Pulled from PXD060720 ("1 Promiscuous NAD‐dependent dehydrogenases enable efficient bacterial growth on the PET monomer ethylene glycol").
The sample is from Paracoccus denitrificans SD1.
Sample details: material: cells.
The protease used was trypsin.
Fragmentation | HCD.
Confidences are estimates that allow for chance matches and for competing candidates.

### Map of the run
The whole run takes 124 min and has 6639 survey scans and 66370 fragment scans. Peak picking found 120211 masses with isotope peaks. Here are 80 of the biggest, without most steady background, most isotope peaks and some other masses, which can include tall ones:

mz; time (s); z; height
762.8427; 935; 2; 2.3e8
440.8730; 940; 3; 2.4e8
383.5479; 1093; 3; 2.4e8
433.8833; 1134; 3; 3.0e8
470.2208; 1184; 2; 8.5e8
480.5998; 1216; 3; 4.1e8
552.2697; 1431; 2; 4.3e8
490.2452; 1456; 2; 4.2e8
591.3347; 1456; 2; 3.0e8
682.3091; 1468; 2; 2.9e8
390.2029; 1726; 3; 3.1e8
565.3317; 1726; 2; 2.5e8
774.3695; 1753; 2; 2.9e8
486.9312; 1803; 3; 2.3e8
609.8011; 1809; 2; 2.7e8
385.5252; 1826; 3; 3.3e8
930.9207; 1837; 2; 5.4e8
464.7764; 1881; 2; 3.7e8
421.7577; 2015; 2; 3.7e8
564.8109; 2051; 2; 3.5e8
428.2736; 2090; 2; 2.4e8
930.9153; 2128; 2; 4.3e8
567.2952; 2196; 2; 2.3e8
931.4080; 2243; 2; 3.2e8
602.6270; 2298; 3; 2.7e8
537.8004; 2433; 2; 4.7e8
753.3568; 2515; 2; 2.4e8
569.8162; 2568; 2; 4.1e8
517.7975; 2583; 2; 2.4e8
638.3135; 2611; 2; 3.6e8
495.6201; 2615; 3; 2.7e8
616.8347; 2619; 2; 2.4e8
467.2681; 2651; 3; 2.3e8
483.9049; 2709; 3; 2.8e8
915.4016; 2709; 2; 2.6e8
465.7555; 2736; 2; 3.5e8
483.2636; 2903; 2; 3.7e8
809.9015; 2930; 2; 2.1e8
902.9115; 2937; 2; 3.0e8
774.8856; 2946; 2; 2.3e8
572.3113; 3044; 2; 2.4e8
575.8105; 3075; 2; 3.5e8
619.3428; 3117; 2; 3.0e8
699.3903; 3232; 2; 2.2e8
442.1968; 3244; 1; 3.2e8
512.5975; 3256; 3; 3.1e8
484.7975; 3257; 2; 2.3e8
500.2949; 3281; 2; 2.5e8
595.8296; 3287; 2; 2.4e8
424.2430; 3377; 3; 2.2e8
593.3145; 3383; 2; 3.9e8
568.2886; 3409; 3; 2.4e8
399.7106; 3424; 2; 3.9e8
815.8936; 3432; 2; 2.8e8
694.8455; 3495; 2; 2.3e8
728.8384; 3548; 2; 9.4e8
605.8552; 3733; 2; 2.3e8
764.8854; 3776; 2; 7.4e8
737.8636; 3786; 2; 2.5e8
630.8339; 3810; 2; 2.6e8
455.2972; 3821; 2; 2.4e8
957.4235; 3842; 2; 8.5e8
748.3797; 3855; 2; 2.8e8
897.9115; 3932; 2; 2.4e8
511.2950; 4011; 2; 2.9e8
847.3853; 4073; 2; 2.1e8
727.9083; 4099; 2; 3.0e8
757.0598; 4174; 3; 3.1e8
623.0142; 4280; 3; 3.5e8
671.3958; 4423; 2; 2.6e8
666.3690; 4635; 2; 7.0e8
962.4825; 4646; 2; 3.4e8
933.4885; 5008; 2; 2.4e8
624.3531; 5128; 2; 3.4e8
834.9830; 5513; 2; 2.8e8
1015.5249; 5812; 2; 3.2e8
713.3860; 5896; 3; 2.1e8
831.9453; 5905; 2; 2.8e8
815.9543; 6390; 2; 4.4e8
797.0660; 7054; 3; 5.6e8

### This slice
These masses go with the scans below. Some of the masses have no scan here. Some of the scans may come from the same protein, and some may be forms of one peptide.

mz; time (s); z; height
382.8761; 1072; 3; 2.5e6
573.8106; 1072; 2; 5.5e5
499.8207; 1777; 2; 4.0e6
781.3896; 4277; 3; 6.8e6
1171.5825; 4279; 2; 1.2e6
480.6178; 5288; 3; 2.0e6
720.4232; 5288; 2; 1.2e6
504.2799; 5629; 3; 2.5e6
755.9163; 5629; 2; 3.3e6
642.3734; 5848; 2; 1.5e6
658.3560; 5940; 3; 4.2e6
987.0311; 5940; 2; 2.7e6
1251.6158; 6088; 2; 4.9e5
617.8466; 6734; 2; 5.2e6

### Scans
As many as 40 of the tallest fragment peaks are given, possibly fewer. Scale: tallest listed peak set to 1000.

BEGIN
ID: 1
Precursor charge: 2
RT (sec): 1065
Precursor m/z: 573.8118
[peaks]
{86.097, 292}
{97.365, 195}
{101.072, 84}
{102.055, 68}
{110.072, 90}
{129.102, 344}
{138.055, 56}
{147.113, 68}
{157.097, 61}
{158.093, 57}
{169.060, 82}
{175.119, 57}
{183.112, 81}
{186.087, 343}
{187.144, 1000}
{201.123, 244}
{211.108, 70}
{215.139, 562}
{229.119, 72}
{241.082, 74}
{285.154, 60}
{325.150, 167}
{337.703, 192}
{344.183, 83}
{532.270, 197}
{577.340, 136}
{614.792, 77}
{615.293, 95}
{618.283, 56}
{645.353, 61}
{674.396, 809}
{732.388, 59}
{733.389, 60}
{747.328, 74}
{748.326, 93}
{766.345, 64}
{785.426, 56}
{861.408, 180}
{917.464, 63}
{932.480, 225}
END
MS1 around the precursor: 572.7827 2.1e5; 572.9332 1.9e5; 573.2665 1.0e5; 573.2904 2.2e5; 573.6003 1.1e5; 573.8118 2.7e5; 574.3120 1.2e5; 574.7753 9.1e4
Putative peptide: TLEEPPPHVK (prob. 99%)
Protein: DNA polymerase III subunit gamma/tau (dnaX, A1B872)
Peaks accounted for: 86.097 imm. L/I; 102.055 imm. E; 110.072 imm. H; 129.102 y(1)-H2O; 147.113 y(1); 187.144 a(2); 215.139 b(2); 337.703 y(6)++; 344.183 b(3); 577.340 y(5); 674.396 y(6); 785.426 y(7)-H2O; 932.480 y(8)

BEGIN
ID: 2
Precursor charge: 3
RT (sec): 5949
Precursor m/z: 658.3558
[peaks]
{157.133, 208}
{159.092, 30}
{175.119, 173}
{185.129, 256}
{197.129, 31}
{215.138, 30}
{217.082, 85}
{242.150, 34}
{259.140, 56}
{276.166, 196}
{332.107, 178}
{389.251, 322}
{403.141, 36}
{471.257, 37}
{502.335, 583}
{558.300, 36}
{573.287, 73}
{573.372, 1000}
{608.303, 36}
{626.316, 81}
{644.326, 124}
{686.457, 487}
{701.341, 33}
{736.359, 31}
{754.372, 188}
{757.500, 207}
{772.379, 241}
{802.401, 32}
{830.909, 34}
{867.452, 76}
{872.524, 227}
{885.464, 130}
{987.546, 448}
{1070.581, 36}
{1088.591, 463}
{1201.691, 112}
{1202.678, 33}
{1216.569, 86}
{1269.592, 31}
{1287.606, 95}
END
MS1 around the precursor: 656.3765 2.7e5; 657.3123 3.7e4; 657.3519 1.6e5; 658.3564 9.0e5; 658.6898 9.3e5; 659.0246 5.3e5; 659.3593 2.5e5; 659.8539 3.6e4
Putative peptide: IATTEGAQITDDALALITR (prob. 99%)
Protein: DNA polymerase III subunit gamma/tau (dnaX, A1B872)
Peaks accounted for: 157.133 a(2); 175.119 y(1); 185.129 b(2); 197.129 IT-H2O internal; 215.138 IT internal; 217.082 TD internal; 242.150 QI internal; 259.140 y(2)-NH3; 276.166 y(2); 332.107 TDD internal; 389.251 y(3); 502.335 y(4); 573.287 b(6); 573.372 y(5); 626.316 b(7)-H2O; 644.326 b(7); 686.457 y(6); 754.372 b(8)-H2O; 757.500 y(7); 772.379 b(8); 867.452 b(9)-H2O; 872.524 y(8); 885.464 b(9); 987.546 y(9); 1070.581 y(10)-H2O; 1088.591 y(10); 1216.569 b(12); 1269.592 b(13)-H2O; 1287.606 b(13)

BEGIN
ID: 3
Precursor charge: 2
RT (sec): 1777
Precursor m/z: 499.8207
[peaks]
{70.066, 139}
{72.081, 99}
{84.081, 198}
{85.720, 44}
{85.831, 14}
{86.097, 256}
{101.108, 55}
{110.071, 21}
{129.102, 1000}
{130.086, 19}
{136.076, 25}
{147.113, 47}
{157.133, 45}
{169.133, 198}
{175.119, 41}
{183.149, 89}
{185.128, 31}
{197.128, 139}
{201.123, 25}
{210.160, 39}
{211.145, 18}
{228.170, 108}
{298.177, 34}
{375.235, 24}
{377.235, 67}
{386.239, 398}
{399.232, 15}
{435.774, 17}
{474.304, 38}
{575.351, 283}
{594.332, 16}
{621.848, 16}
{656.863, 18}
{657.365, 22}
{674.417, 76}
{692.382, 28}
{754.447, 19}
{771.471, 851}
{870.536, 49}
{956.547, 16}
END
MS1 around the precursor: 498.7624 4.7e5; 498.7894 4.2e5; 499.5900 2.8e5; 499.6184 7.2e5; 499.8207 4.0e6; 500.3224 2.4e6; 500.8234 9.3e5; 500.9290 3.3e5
Putative peptide: KVPVTVLSR (prob. 99%)
Protein: DNA polymerase III subunit gamma/tau (dnaX, A1B872)
Peaks accounted for: 70.066 imm. P; 72.081 imm. V; 84.081 imm. K-NH3; 86.097 imm. L/I; 101.108 a(1); 169.133 VP-CO internal; 175.119 y(1); 197.128 VP internal; 201.123 VT internal; 210.160 b(2)-H2O; 211.145 b(2)-NH3; 228.170 b(2); 298.177 PVT internal; 375.235 y(3); 377.235 y(7)-H2O++; 386.239 y(7)++; 435.774 y(8)++; 474.304 y(4); 575.351 y(5); 674.417 y(6); 754.447 y(7)-NH3; 771.471 y(7); 870.536 y(8)

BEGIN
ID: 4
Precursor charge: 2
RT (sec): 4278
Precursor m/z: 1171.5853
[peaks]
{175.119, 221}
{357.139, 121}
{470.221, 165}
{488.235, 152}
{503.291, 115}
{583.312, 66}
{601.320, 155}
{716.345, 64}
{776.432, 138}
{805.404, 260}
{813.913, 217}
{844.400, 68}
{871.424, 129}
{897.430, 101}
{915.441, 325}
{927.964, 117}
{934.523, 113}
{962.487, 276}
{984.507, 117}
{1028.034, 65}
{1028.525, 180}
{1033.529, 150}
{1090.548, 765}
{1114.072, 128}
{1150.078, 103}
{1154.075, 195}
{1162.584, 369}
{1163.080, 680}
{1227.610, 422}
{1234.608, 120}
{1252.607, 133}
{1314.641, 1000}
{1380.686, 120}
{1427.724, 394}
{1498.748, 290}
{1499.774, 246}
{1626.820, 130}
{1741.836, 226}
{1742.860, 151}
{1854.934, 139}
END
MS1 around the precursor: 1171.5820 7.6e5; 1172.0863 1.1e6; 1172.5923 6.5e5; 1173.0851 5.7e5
Putative peptide: DATSLLDQAISHGAGETTATQVR (prob. 99%)
Protein: DNA polymerase III subunit gamma/tau (dnaX, A1B872)
Peaks accounted for: 175.119 y(1); 357.139 b(4)-H2O; 470.221 b(5)-H2O; 488.235 b(5); 503.291 y(4); 583.312 b(6)-H2O; 601.320 b(6); 716.345 b(7); 776.432 y(7); 805.404 y(16)-NH3++; 813.913 y(16)++; 844.400 b(8); 871.424 y(17)++; 897.430 b(9)-H2O; 915.441 b(9); 927.964 y(18)++; 962.487 y(9); 984.507 y(19)++; 1028.034 y(20)++; 1028.525 b(10); 1033.529 y(10); 1090.548 y(11); 1114.072 y(22)++; 1162.584 precursor-H2O++; 1163.080 precursor-NH3++; 1227.610 y(12); 1234.608 b(12)-H2O; 1252.607 b(12); 1314.641 y(13); 1380.686 b(14); 1427.724 y(14); 1498.748 y(15); 1626.820 y(16); 1741.836 y(17); 1854.934 y(18)

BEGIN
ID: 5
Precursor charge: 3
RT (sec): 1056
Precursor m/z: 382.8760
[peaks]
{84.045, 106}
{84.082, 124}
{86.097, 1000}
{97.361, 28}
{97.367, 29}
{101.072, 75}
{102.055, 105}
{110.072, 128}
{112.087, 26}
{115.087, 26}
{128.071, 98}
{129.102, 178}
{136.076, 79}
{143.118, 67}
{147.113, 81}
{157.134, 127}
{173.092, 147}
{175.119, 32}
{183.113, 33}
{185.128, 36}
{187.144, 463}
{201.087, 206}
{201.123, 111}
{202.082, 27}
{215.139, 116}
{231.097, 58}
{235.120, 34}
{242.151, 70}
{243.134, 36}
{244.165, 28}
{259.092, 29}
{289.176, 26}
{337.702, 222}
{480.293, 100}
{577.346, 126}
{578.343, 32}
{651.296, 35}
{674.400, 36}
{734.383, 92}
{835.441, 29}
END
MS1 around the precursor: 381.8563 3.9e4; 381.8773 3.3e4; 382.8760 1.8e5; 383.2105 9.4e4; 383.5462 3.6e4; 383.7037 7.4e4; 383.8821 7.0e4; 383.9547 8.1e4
The same neutral mass as scan 1, at another charge and at about the same time. Shared peaks include scan 1's b(2), y(1), y(5), y(6) and y(6)++.
Putative peptide: TLEEPPPHVK (prob. 99%)
Protein: DNA polymerase III subunit gamma/tau (dnaX, A1B872)
Peaks accounted for: 84.045 imm. E-H2O; 84.082 imm. K-NH3; 86.097 imm. L/I; 102.055 imm. E; 110.072 imm. H; 129.102 y(1)-H2O; 147.113 y(1); 187.144 a(2); 215.139 b(2); 231.097 EE-CO internal; 235.120 PH internal; 243.134 LE internal; 259.092 EE internal; 289.176 y(5)++; 337.702 y(6)++; 480.293 y(4); 577.346 y(5); 674.400 y(6)

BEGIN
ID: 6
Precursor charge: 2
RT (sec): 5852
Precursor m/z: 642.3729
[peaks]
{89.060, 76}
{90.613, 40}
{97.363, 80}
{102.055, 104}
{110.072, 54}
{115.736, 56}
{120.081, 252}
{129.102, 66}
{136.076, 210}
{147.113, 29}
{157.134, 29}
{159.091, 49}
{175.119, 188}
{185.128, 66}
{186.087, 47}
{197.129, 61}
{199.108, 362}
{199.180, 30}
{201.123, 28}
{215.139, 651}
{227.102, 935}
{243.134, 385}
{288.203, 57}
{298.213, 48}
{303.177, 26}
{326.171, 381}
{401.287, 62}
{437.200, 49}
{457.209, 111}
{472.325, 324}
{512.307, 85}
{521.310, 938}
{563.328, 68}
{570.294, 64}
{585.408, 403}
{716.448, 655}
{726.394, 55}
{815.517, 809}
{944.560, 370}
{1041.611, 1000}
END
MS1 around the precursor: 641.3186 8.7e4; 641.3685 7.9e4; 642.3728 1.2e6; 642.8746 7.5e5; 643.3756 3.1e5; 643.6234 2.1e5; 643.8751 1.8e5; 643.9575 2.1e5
Putative peptide: IEPEVMIALLR (prob. 99%)
Protein: DNA polymerase III subunit gamma/tau (dnaX, A1B872)
Peaks accounted for: 102.055 imm. E; 157.134 IA-CO internal; 175.119 y(1); 185.128 IA internal; 199.108 EP-CO internal; 215.139 a(2); 227.102 EP internal; 243.134 b(2); 288.203 y(2); 298.213 IAL internal; 326.171 PEV internal; 401.287 y(3); 457.209 PEVM internal; 472.325 y(4); 512.307 y(9)-H2O++; 521.310 y(9)++; 570.294 PEVMI internal; 585.408 y(5); 716.448 y(6); 815.517 y(7); 944.560 y(8); 1041.611 y(9)

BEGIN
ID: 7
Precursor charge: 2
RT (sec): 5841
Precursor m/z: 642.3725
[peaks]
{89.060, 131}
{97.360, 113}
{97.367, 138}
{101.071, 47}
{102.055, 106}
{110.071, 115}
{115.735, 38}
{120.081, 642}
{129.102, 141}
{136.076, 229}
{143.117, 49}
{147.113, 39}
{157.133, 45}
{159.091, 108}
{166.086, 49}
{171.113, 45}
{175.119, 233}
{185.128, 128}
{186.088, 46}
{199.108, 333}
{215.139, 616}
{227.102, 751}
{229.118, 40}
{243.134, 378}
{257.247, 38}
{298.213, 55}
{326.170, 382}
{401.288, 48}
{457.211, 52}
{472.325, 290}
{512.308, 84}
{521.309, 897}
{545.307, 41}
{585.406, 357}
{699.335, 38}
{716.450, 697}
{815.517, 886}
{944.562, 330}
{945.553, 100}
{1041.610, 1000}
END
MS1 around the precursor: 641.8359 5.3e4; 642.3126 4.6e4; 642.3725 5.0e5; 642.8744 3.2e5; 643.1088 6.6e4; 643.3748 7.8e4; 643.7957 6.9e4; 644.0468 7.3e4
The same precursor as scan 6 and at about the same time. Recurring here: that scan's y(3), y(4), y(5), y(6), y(7), y(8), y(9) and y(9)++.
Putative peptide: IEPEVMIALLR (prob. 99%)
Protein: DNA polymerase III subunit gamma/tau (dnaX, A1B872)
Peaks accounted for: 102.055 imm. E; 157.133 IA-CO internal; 175.119 y(1); 185.128 IA internal; 199.108 EP-CO internal; 215.139 a(2); 227.102 EP internal; 229.118 EV internal; 243.134 b(2); 298.213 IAL internal; 326.170 PEV internal; 401.288 y(3); 457.211 PEVM internal; 472.325 y(4); 512.308 y(9)-H2O++; 521.309 y(9)++; 585.406 y(5); 699.335 b(6); 716.450 y(6); 815.517 y(7); 944.562 y(8); 1041.610 y(9)

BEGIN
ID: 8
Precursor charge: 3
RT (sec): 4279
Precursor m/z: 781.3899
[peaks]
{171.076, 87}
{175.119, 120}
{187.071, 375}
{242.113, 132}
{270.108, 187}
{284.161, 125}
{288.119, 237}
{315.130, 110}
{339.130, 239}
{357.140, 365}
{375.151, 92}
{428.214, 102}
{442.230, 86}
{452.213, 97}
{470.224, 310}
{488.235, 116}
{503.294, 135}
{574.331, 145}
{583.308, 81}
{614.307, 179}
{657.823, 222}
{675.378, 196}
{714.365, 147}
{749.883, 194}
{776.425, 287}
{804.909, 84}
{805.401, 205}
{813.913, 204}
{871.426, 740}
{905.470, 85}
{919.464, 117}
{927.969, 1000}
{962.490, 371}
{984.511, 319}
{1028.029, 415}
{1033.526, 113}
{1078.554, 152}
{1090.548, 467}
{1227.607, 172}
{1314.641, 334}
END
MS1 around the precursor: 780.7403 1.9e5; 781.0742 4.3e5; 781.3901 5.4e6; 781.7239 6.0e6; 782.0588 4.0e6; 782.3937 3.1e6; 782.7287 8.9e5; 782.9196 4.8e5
The same neutral mass as scan 4, in a different charge state and at about the same time. Recurring here: scan 4's y(11), y(12), y(13), y(16)++, y(17)++, y(18)++, y(19)++ and y(20)++.
Putative peptide: DATSLLDQAISHGAGETTATQVR (prob. 99%)
Protein: DNA polymerase III subunit gamma/tau (dnaX, A1B872)
Peaks accounted for: 175.119 y(1); 187.071 b(2); 270.108 b(3)-H2O; 288.119 b(3); 315.130 DQA internal; 357.140 b(4)-H2O; 375.151 b(4); 428.214 LDQA internal; 470.224 b(5)-H2O; 488.235 b(5); 503.294 y(4); 574.331 y(5); 583.308 b(6)-H2O; 614.307 y(12)++; 657.823 y(13)++; 675.378 y(6); 714.365 y(14)++; 749.883 y(15)++; 776.425 y(7); 804.909 y(16)-H2O++; 805.401 y(16)-NH3++; 813.913 y(16)++; 871.426 y(17)++; 905.470 y(8); 919.464 y(18)-NH3++; 927.969 y(18)++; 962.490 y(9); 984.511 y(19)++; 1028.029 y(20)++; 1033.526 y(10); 1078.554 y(21)++; 1090.548 y(11); 1227.607 y(12); 1314.641 y(13)

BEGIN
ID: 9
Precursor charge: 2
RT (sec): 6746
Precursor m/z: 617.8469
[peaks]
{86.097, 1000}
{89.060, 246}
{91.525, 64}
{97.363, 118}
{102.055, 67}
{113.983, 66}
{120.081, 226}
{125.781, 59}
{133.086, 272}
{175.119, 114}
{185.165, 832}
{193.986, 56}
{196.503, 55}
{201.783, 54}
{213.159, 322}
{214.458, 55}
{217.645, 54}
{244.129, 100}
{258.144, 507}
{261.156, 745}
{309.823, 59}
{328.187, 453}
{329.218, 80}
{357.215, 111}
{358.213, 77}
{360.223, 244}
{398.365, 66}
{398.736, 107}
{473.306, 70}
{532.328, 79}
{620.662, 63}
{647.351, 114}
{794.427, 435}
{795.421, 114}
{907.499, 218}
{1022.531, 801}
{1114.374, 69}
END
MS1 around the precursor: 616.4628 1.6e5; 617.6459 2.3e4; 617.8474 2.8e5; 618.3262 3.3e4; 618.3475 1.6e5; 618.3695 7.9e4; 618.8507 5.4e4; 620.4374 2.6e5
Putative peptide: VLDLFDMILR (prob. 99%)
Protein: DNA polymerase III subunit gamma/tau (dnaX, A1B872)
Peaks accounted for: 86.097 imm. L/I; 120.081 imm. F; 175.119 y(1); 185.165 a(2); 213.159 b(2); 328.187 b(3); 358.213 MIL internal; 532.328 y(4); 647.351 y(5); 794.427 y(6); 907.499 y(7); 1022.531 y(8)

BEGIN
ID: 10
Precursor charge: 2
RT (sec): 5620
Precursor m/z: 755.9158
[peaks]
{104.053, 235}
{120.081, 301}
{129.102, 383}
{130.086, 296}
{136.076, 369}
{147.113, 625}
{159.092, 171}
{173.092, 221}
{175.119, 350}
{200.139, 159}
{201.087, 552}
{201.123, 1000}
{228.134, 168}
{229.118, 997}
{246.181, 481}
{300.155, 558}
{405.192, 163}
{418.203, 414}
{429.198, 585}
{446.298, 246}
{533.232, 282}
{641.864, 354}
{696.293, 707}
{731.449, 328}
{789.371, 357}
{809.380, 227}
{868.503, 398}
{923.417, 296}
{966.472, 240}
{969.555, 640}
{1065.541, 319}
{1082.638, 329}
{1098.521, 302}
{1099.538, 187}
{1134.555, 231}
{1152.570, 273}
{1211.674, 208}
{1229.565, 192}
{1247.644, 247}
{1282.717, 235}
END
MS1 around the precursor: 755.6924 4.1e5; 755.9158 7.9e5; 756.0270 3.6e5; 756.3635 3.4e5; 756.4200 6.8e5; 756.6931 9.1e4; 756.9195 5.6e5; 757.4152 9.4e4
Putative peptide: DLAEITHWVSIVK (prob. 99%)
Protein: DNA polymerase III subunit gamma/tau (dnaX, A1B872)
Peaks accounted for: 129.102 y(1)-H2O; 130.086 y(1)-NH3; 147.113 y(1); 159.092 imm. W; 201.123 a(2); 229.118 b(2); 246.181 y(2); 300.155 b(3); 429.198 b(4); 446.298 y(4); 641.864 y(11)++; 731.449 y(6); 868.503 y(7); 966.472 b(8); 969.555 y(8); 1065.541 b(9); 1082.638 y(9); 1134.555 b(10)-H2O; 1152.570 b(10); 1211.674 y(10); 1247.644 b(11)-H2O; 1282.717 y(11)
Likely also present: AELDYHALNAMLNLYDGEGR [z=3] - 175.119 y(1); 201.087 b(2); 418.203 y(4); 533.232 y(5); 696.293 y(6); 809.380 y(7); 923.417 y(8); 1098.521 b(10); 1229.565 b(11)

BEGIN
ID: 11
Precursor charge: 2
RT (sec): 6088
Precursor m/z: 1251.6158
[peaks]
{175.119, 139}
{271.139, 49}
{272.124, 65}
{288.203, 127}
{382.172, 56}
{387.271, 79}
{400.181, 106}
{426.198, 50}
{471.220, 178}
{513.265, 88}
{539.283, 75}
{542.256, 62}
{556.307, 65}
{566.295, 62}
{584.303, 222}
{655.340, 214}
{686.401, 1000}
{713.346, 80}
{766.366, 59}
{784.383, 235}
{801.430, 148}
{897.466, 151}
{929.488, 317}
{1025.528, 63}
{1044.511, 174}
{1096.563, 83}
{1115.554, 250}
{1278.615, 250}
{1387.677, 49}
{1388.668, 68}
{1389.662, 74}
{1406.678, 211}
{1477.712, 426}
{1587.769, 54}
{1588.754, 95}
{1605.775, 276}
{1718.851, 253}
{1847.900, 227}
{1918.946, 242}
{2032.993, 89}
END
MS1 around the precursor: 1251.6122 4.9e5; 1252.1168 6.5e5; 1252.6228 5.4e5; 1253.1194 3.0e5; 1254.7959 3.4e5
Putative peptide: GAAAEALAELQAQYADGADPMAVLR (prob. 99%)
Protein: DNA polymerase III subunit gamma/tau (dnaX, A1B872)
Peaks accounted for: 175.119 y(1); 271.139 b(4); 272.124 AAE internal; 288.203 y(2); 382.172 b(5)-H2O; 387.271 y(3); 400.181 b(5); 471.220 b(6); 556.307 a(7); 566.295 b(7)-H2O; 584.303 b(7); 655.340 b(8); 686.401 y(6); 766.366 b(9)-H2O; 784.383 b(9); 801.430 y(7); 897.466 b(10); 929.488 y(9); 1025.528 b(11); 1044.511 y(10); 1096.563 b(12); 1115.554 y(11); 1278.615 y(12); 1387.677 b(14); 1388.668 y(13)-H2O; 1389.662 y(13)-H2O M+1; 1406.678 y(13); 1477.712 y(14); 1587.769 y(15)-H2O; 1588.754 y(15)-NH3; 1605.775 y(15); 1718.851 y(16); 1847.900 y(17); 1918.946 y(18)

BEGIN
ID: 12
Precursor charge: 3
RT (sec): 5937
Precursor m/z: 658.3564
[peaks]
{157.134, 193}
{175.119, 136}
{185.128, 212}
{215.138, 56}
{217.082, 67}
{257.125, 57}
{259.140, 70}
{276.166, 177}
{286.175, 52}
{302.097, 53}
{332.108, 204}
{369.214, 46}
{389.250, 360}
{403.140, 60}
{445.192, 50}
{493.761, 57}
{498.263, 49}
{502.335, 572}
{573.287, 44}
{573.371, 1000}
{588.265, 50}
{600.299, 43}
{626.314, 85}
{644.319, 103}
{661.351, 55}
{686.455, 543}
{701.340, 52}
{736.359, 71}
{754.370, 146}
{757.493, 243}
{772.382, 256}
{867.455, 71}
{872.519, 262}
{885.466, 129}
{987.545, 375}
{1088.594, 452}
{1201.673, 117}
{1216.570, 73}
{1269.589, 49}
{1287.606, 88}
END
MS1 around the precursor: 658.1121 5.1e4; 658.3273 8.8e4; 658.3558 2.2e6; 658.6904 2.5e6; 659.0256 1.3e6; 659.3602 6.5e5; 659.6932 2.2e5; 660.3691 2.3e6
The same precursor as scan 2 and at about the same time. Shared peaks include scan 2's y(3), y(4), y(5), y(6), y(7), y(8), y(9) and y(10).
Putative peptide: IATTEGAQITDDALALITR (prob. 99%)
Protein: DNA polymerase III subunit gamma/tau (dnaX, A1B872)
Peaks accounted for: 157.134 a(2); 175.119 y(1); 185.128 b(2); 215.138 IT internal; 217.082 TD internal; 257.125 GAQ internal; 259.140 y(2)-NH3; 276.166 y(2); 286.175 b(3); 302.097 DDA internal; 332.108 TDD internal; 369.214 b(4)-H2O; 389.250 y(3); 445.192 ITDD internal; 502.335 y(4); 573.287 b(6); 573.371 y(5); 626.314 b(7)-H2O; 644.319 b(7); 686.455 y(6); 754.370 b(8)-H2O; 757.493 y(7); 772.382 b(8); 867.455 b(9)-H2O; 872.519 y(8); 885.466 b(9); 987.545 y(9); 1088.594 y(10); 1201.673 y(11); 1216.570 b(12); 1269.589 b(13)-H2O; 1287.606 b(13)

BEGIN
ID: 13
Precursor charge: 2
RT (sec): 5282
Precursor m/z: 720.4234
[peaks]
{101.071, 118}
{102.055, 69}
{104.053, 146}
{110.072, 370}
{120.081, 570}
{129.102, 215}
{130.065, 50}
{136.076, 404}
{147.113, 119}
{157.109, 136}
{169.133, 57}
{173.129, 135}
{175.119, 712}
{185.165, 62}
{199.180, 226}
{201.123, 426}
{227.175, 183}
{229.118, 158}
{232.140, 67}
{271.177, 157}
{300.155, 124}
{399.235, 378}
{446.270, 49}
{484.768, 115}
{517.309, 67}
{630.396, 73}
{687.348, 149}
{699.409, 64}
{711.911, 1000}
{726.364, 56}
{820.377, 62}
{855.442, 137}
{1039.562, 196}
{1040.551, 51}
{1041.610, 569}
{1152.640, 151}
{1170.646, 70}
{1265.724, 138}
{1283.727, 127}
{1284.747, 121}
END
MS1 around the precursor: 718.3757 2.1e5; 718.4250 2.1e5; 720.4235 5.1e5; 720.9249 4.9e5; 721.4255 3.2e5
Against scan 6, this peptide measures about 156.10 Da heavier. The peaks in common include that scan's y(1) and y(9). Shifted by that mass: scan 6's b(2) to 399.235 (b(3) here).
Putative peptide: RIEPEVMIALLR (prob. 99%)
Protein: DNA polymerase III subunit gamma/tau (dnaX, A1B872)
Peaks accounted for: 102.055 imm. E; 104.053 imm. M; 157.109 y(1)-H2O; 175.119 y(1); 199.180 LL-CO internal; 201.123 EV-CO internal; 227.175 LL internal; 229.118 EV internal; 271.177 y(2)-NH3; 399.235 b(3); 484.768 b(8)++; 699.409 y(6)-NH3; 711.911 precursor-NH3++; 855.442 b(7); 1039.562 b(9); 1041.610 y(9); 1152.640 b(10); 1170.646 y(10); 1265.724 b(11); 1283.727 y(11)

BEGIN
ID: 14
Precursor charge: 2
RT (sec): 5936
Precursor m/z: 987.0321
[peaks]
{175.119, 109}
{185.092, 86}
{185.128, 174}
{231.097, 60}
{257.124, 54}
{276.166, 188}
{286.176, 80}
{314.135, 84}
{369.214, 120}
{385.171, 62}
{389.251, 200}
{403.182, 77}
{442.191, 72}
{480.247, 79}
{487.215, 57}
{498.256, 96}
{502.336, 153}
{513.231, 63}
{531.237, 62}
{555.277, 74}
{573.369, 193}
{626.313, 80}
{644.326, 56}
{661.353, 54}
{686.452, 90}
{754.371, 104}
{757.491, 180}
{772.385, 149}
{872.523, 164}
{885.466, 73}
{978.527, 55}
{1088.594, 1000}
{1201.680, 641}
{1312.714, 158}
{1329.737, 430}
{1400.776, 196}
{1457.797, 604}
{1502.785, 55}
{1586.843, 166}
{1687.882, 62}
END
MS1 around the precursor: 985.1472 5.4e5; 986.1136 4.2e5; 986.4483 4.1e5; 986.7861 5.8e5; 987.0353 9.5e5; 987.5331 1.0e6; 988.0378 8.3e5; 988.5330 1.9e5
The same neutral mass as scan 12, at another charge and at about the same time. The peaks in common include that scan's y(3), y(4), y(5), y(6), y(7), y(8), y(10) and y(11).
Putative peptide: IATTEGAQITDDALALITR (prob. 99%)
Protein: DNA polymerase III subunit gamma/tau (dnaX, A1B872)
Peaks accounted for: 175.119 y(1); 185.128 b(2); 231.097 TE internal; 257.124 GAQ internal; 276.166 y(2); 286.176 b(3); 369.214 b(4)-H2O; 389.251 y(3); 403.182 ATTE internal; 498.256 b(5)-H2O; 502.336 y(4); 555.277 b(6)-H2O; 573.369 y(5); 626.313 b(7)-H2O; 644.326 b(7); 686.452 y(6); 754.371 b(8)-H2O; 757.491 y(7); 772.385 b(8); 872.523 y(8); 885.466 b(9); 978.527 precursor-NH3++; 1088.594 y(10); 1201.680 y(11); 1312.714 y(12)-NH3; 1329.737 y(12); 1400.776 y(13); 1457.797 y(14); 1586.843 y(15); 1687.882 y(16)

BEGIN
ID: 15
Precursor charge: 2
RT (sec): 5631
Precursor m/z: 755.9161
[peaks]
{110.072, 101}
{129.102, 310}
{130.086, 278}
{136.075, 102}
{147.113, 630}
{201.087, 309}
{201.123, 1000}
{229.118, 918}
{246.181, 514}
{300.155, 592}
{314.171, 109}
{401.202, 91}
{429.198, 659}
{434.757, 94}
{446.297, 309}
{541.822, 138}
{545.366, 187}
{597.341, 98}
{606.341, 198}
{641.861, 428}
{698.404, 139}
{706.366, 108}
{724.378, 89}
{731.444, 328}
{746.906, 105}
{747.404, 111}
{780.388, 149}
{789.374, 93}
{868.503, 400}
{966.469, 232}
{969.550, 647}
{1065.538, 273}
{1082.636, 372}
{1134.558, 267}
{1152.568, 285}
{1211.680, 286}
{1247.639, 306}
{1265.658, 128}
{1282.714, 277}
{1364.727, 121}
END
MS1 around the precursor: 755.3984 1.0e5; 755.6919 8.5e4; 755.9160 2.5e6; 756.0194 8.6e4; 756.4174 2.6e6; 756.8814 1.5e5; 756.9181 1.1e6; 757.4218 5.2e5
The same precursor as scan 10 and at about the same time. Shared peaks include scan 10's y(4), y(6), y(7), y(8), y(9), y(10), y(11) and y(11)++.
Putative peptide: DLAEITHWVSIVK (prob. 99%)
Protein: DNA polymerase III subunit gamma/tau (dnaX, A1B872)
Peaks accounted for: 110.072 imm. H; 129.102 y(1)-H2O; 130.086 y(1)-NH3; 147.113 y(1); 201.087 AE internal; 201.123 a(2); 229.118 b(2); 246.181 y(2); 300.155 b(3); 314.171 LAE internal; 401.202 a(4); 429.198 b(4); 434.757 y(7)++; 446.297 y(4); 541.822 y(9)++; 545.366 y(5); 597.341 y(10)-H2O++; 606.341 y(10)++; 641.861 y(11)++; 698.404 y(12)++; 731.444 y(6); 746.906 precursor-H2O++; 747.404 precursor-NH3++; 780.388 b(7); 868.503 y(7); 966.469 b(8); 969.550 y(8); 1065.538 b(9); 1082.636 y(9); 1134.558 b(10)-H2O; 1152.568 b(10); 1211.680 y(10); 1247.639 b(11)-H2O; 1265.658 b(11); 1282.714 y(11); 1364.727 b(12)

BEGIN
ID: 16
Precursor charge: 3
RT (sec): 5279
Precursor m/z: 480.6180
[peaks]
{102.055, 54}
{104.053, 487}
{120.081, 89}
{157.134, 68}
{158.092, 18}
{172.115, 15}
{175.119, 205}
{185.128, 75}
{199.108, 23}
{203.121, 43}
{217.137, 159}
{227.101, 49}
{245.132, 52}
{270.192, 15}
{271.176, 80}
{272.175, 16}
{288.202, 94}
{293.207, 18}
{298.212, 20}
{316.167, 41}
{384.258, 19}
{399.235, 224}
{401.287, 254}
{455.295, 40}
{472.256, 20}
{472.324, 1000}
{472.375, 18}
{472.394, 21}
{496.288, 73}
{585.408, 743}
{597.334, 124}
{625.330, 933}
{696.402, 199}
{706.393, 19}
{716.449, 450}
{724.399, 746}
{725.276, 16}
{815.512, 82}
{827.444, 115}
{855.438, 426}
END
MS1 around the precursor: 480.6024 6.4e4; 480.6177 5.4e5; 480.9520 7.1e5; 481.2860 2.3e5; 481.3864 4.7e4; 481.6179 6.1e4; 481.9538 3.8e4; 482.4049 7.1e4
The same neutral mass as scan 13, at another charge and at about the same time. The peaks in common include that scan's b(3), b(7) and y(1).
Putative peptide: RIEPEVMIALLR (prob. 99%)
Protein: DNA polymerase III subunit gamma/tau (dnaX, A1B872)
Peaks accounted for: 102.055 imm. E; 104.053 imm. M; 157.134 IA-CO internal; 158.092 y(1)-NH3; 175.119 y(1); 185.128 IA internal; 199.108 EP-CO internal; 217.137 MI-CO internal; 227.101 EP internal; 245.132 MI internal; 270.192 b(2); 271.176 y(2)-NH3; 288.202 y(2); 293.207 y(5)++; 298.212 IAL internal; 316.167 MIA internal; 384.258 y(3)-NH3; 399.235 b(3); 401.287 y(3); 455.295 y(4)-NH3; 472.324 y(4); 496.288 b(4); 585.408 y(5); 597.334 a(5); 625.330 b(5); 696.402 a(6); 706.393 b(6)-H2O; 716.449 y(6); 724.399 b(6); 815.512 y(7); 827.444 a(7); 855.438 b(7)

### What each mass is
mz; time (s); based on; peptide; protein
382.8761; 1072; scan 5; TLEEPPPHVK; dnaX
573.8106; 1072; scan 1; TLEEPPPHVK; dnaX
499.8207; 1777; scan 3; KVPVTVLSR; dnaX
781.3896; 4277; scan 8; DATSLLDQAISHGAGETTATQVR; dnaX
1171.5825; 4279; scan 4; DATSLLDQAISHGAGETTATQVR; dnaX
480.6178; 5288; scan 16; RIEPEVMIALLR; dnaX
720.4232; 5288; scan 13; RIEPEVMIALLR; dnaX
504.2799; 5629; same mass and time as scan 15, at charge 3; DLAEITHWVSIVK; dnaX
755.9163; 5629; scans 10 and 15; DLAEITHWVSIVK; dnaX
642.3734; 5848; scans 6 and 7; IEPEVMIALLR; dnaX
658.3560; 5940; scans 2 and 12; IATTEGAQITDDALALITR; dnaX
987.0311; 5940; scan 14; IATTEGAQITDDALALITR; dnaX
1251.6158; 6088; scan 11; GAAAEALAELQAQYADGADPMAVLR; dnaX
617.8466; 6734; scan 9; VLDLFDMILR; dnaX

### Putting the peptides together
- Scans 1, 2, 3, 4, 5, 6, 7, 8, 9, 10, 11, 12, 13, 14, 15 and 16: 9 peptides of DNA polymerase III subunit gamma/tau (dnaX, A1B872). These scans cover residues 152-161, 171-179, 187-198, 200-218, 226-248 and 259-306 of its 592 residues.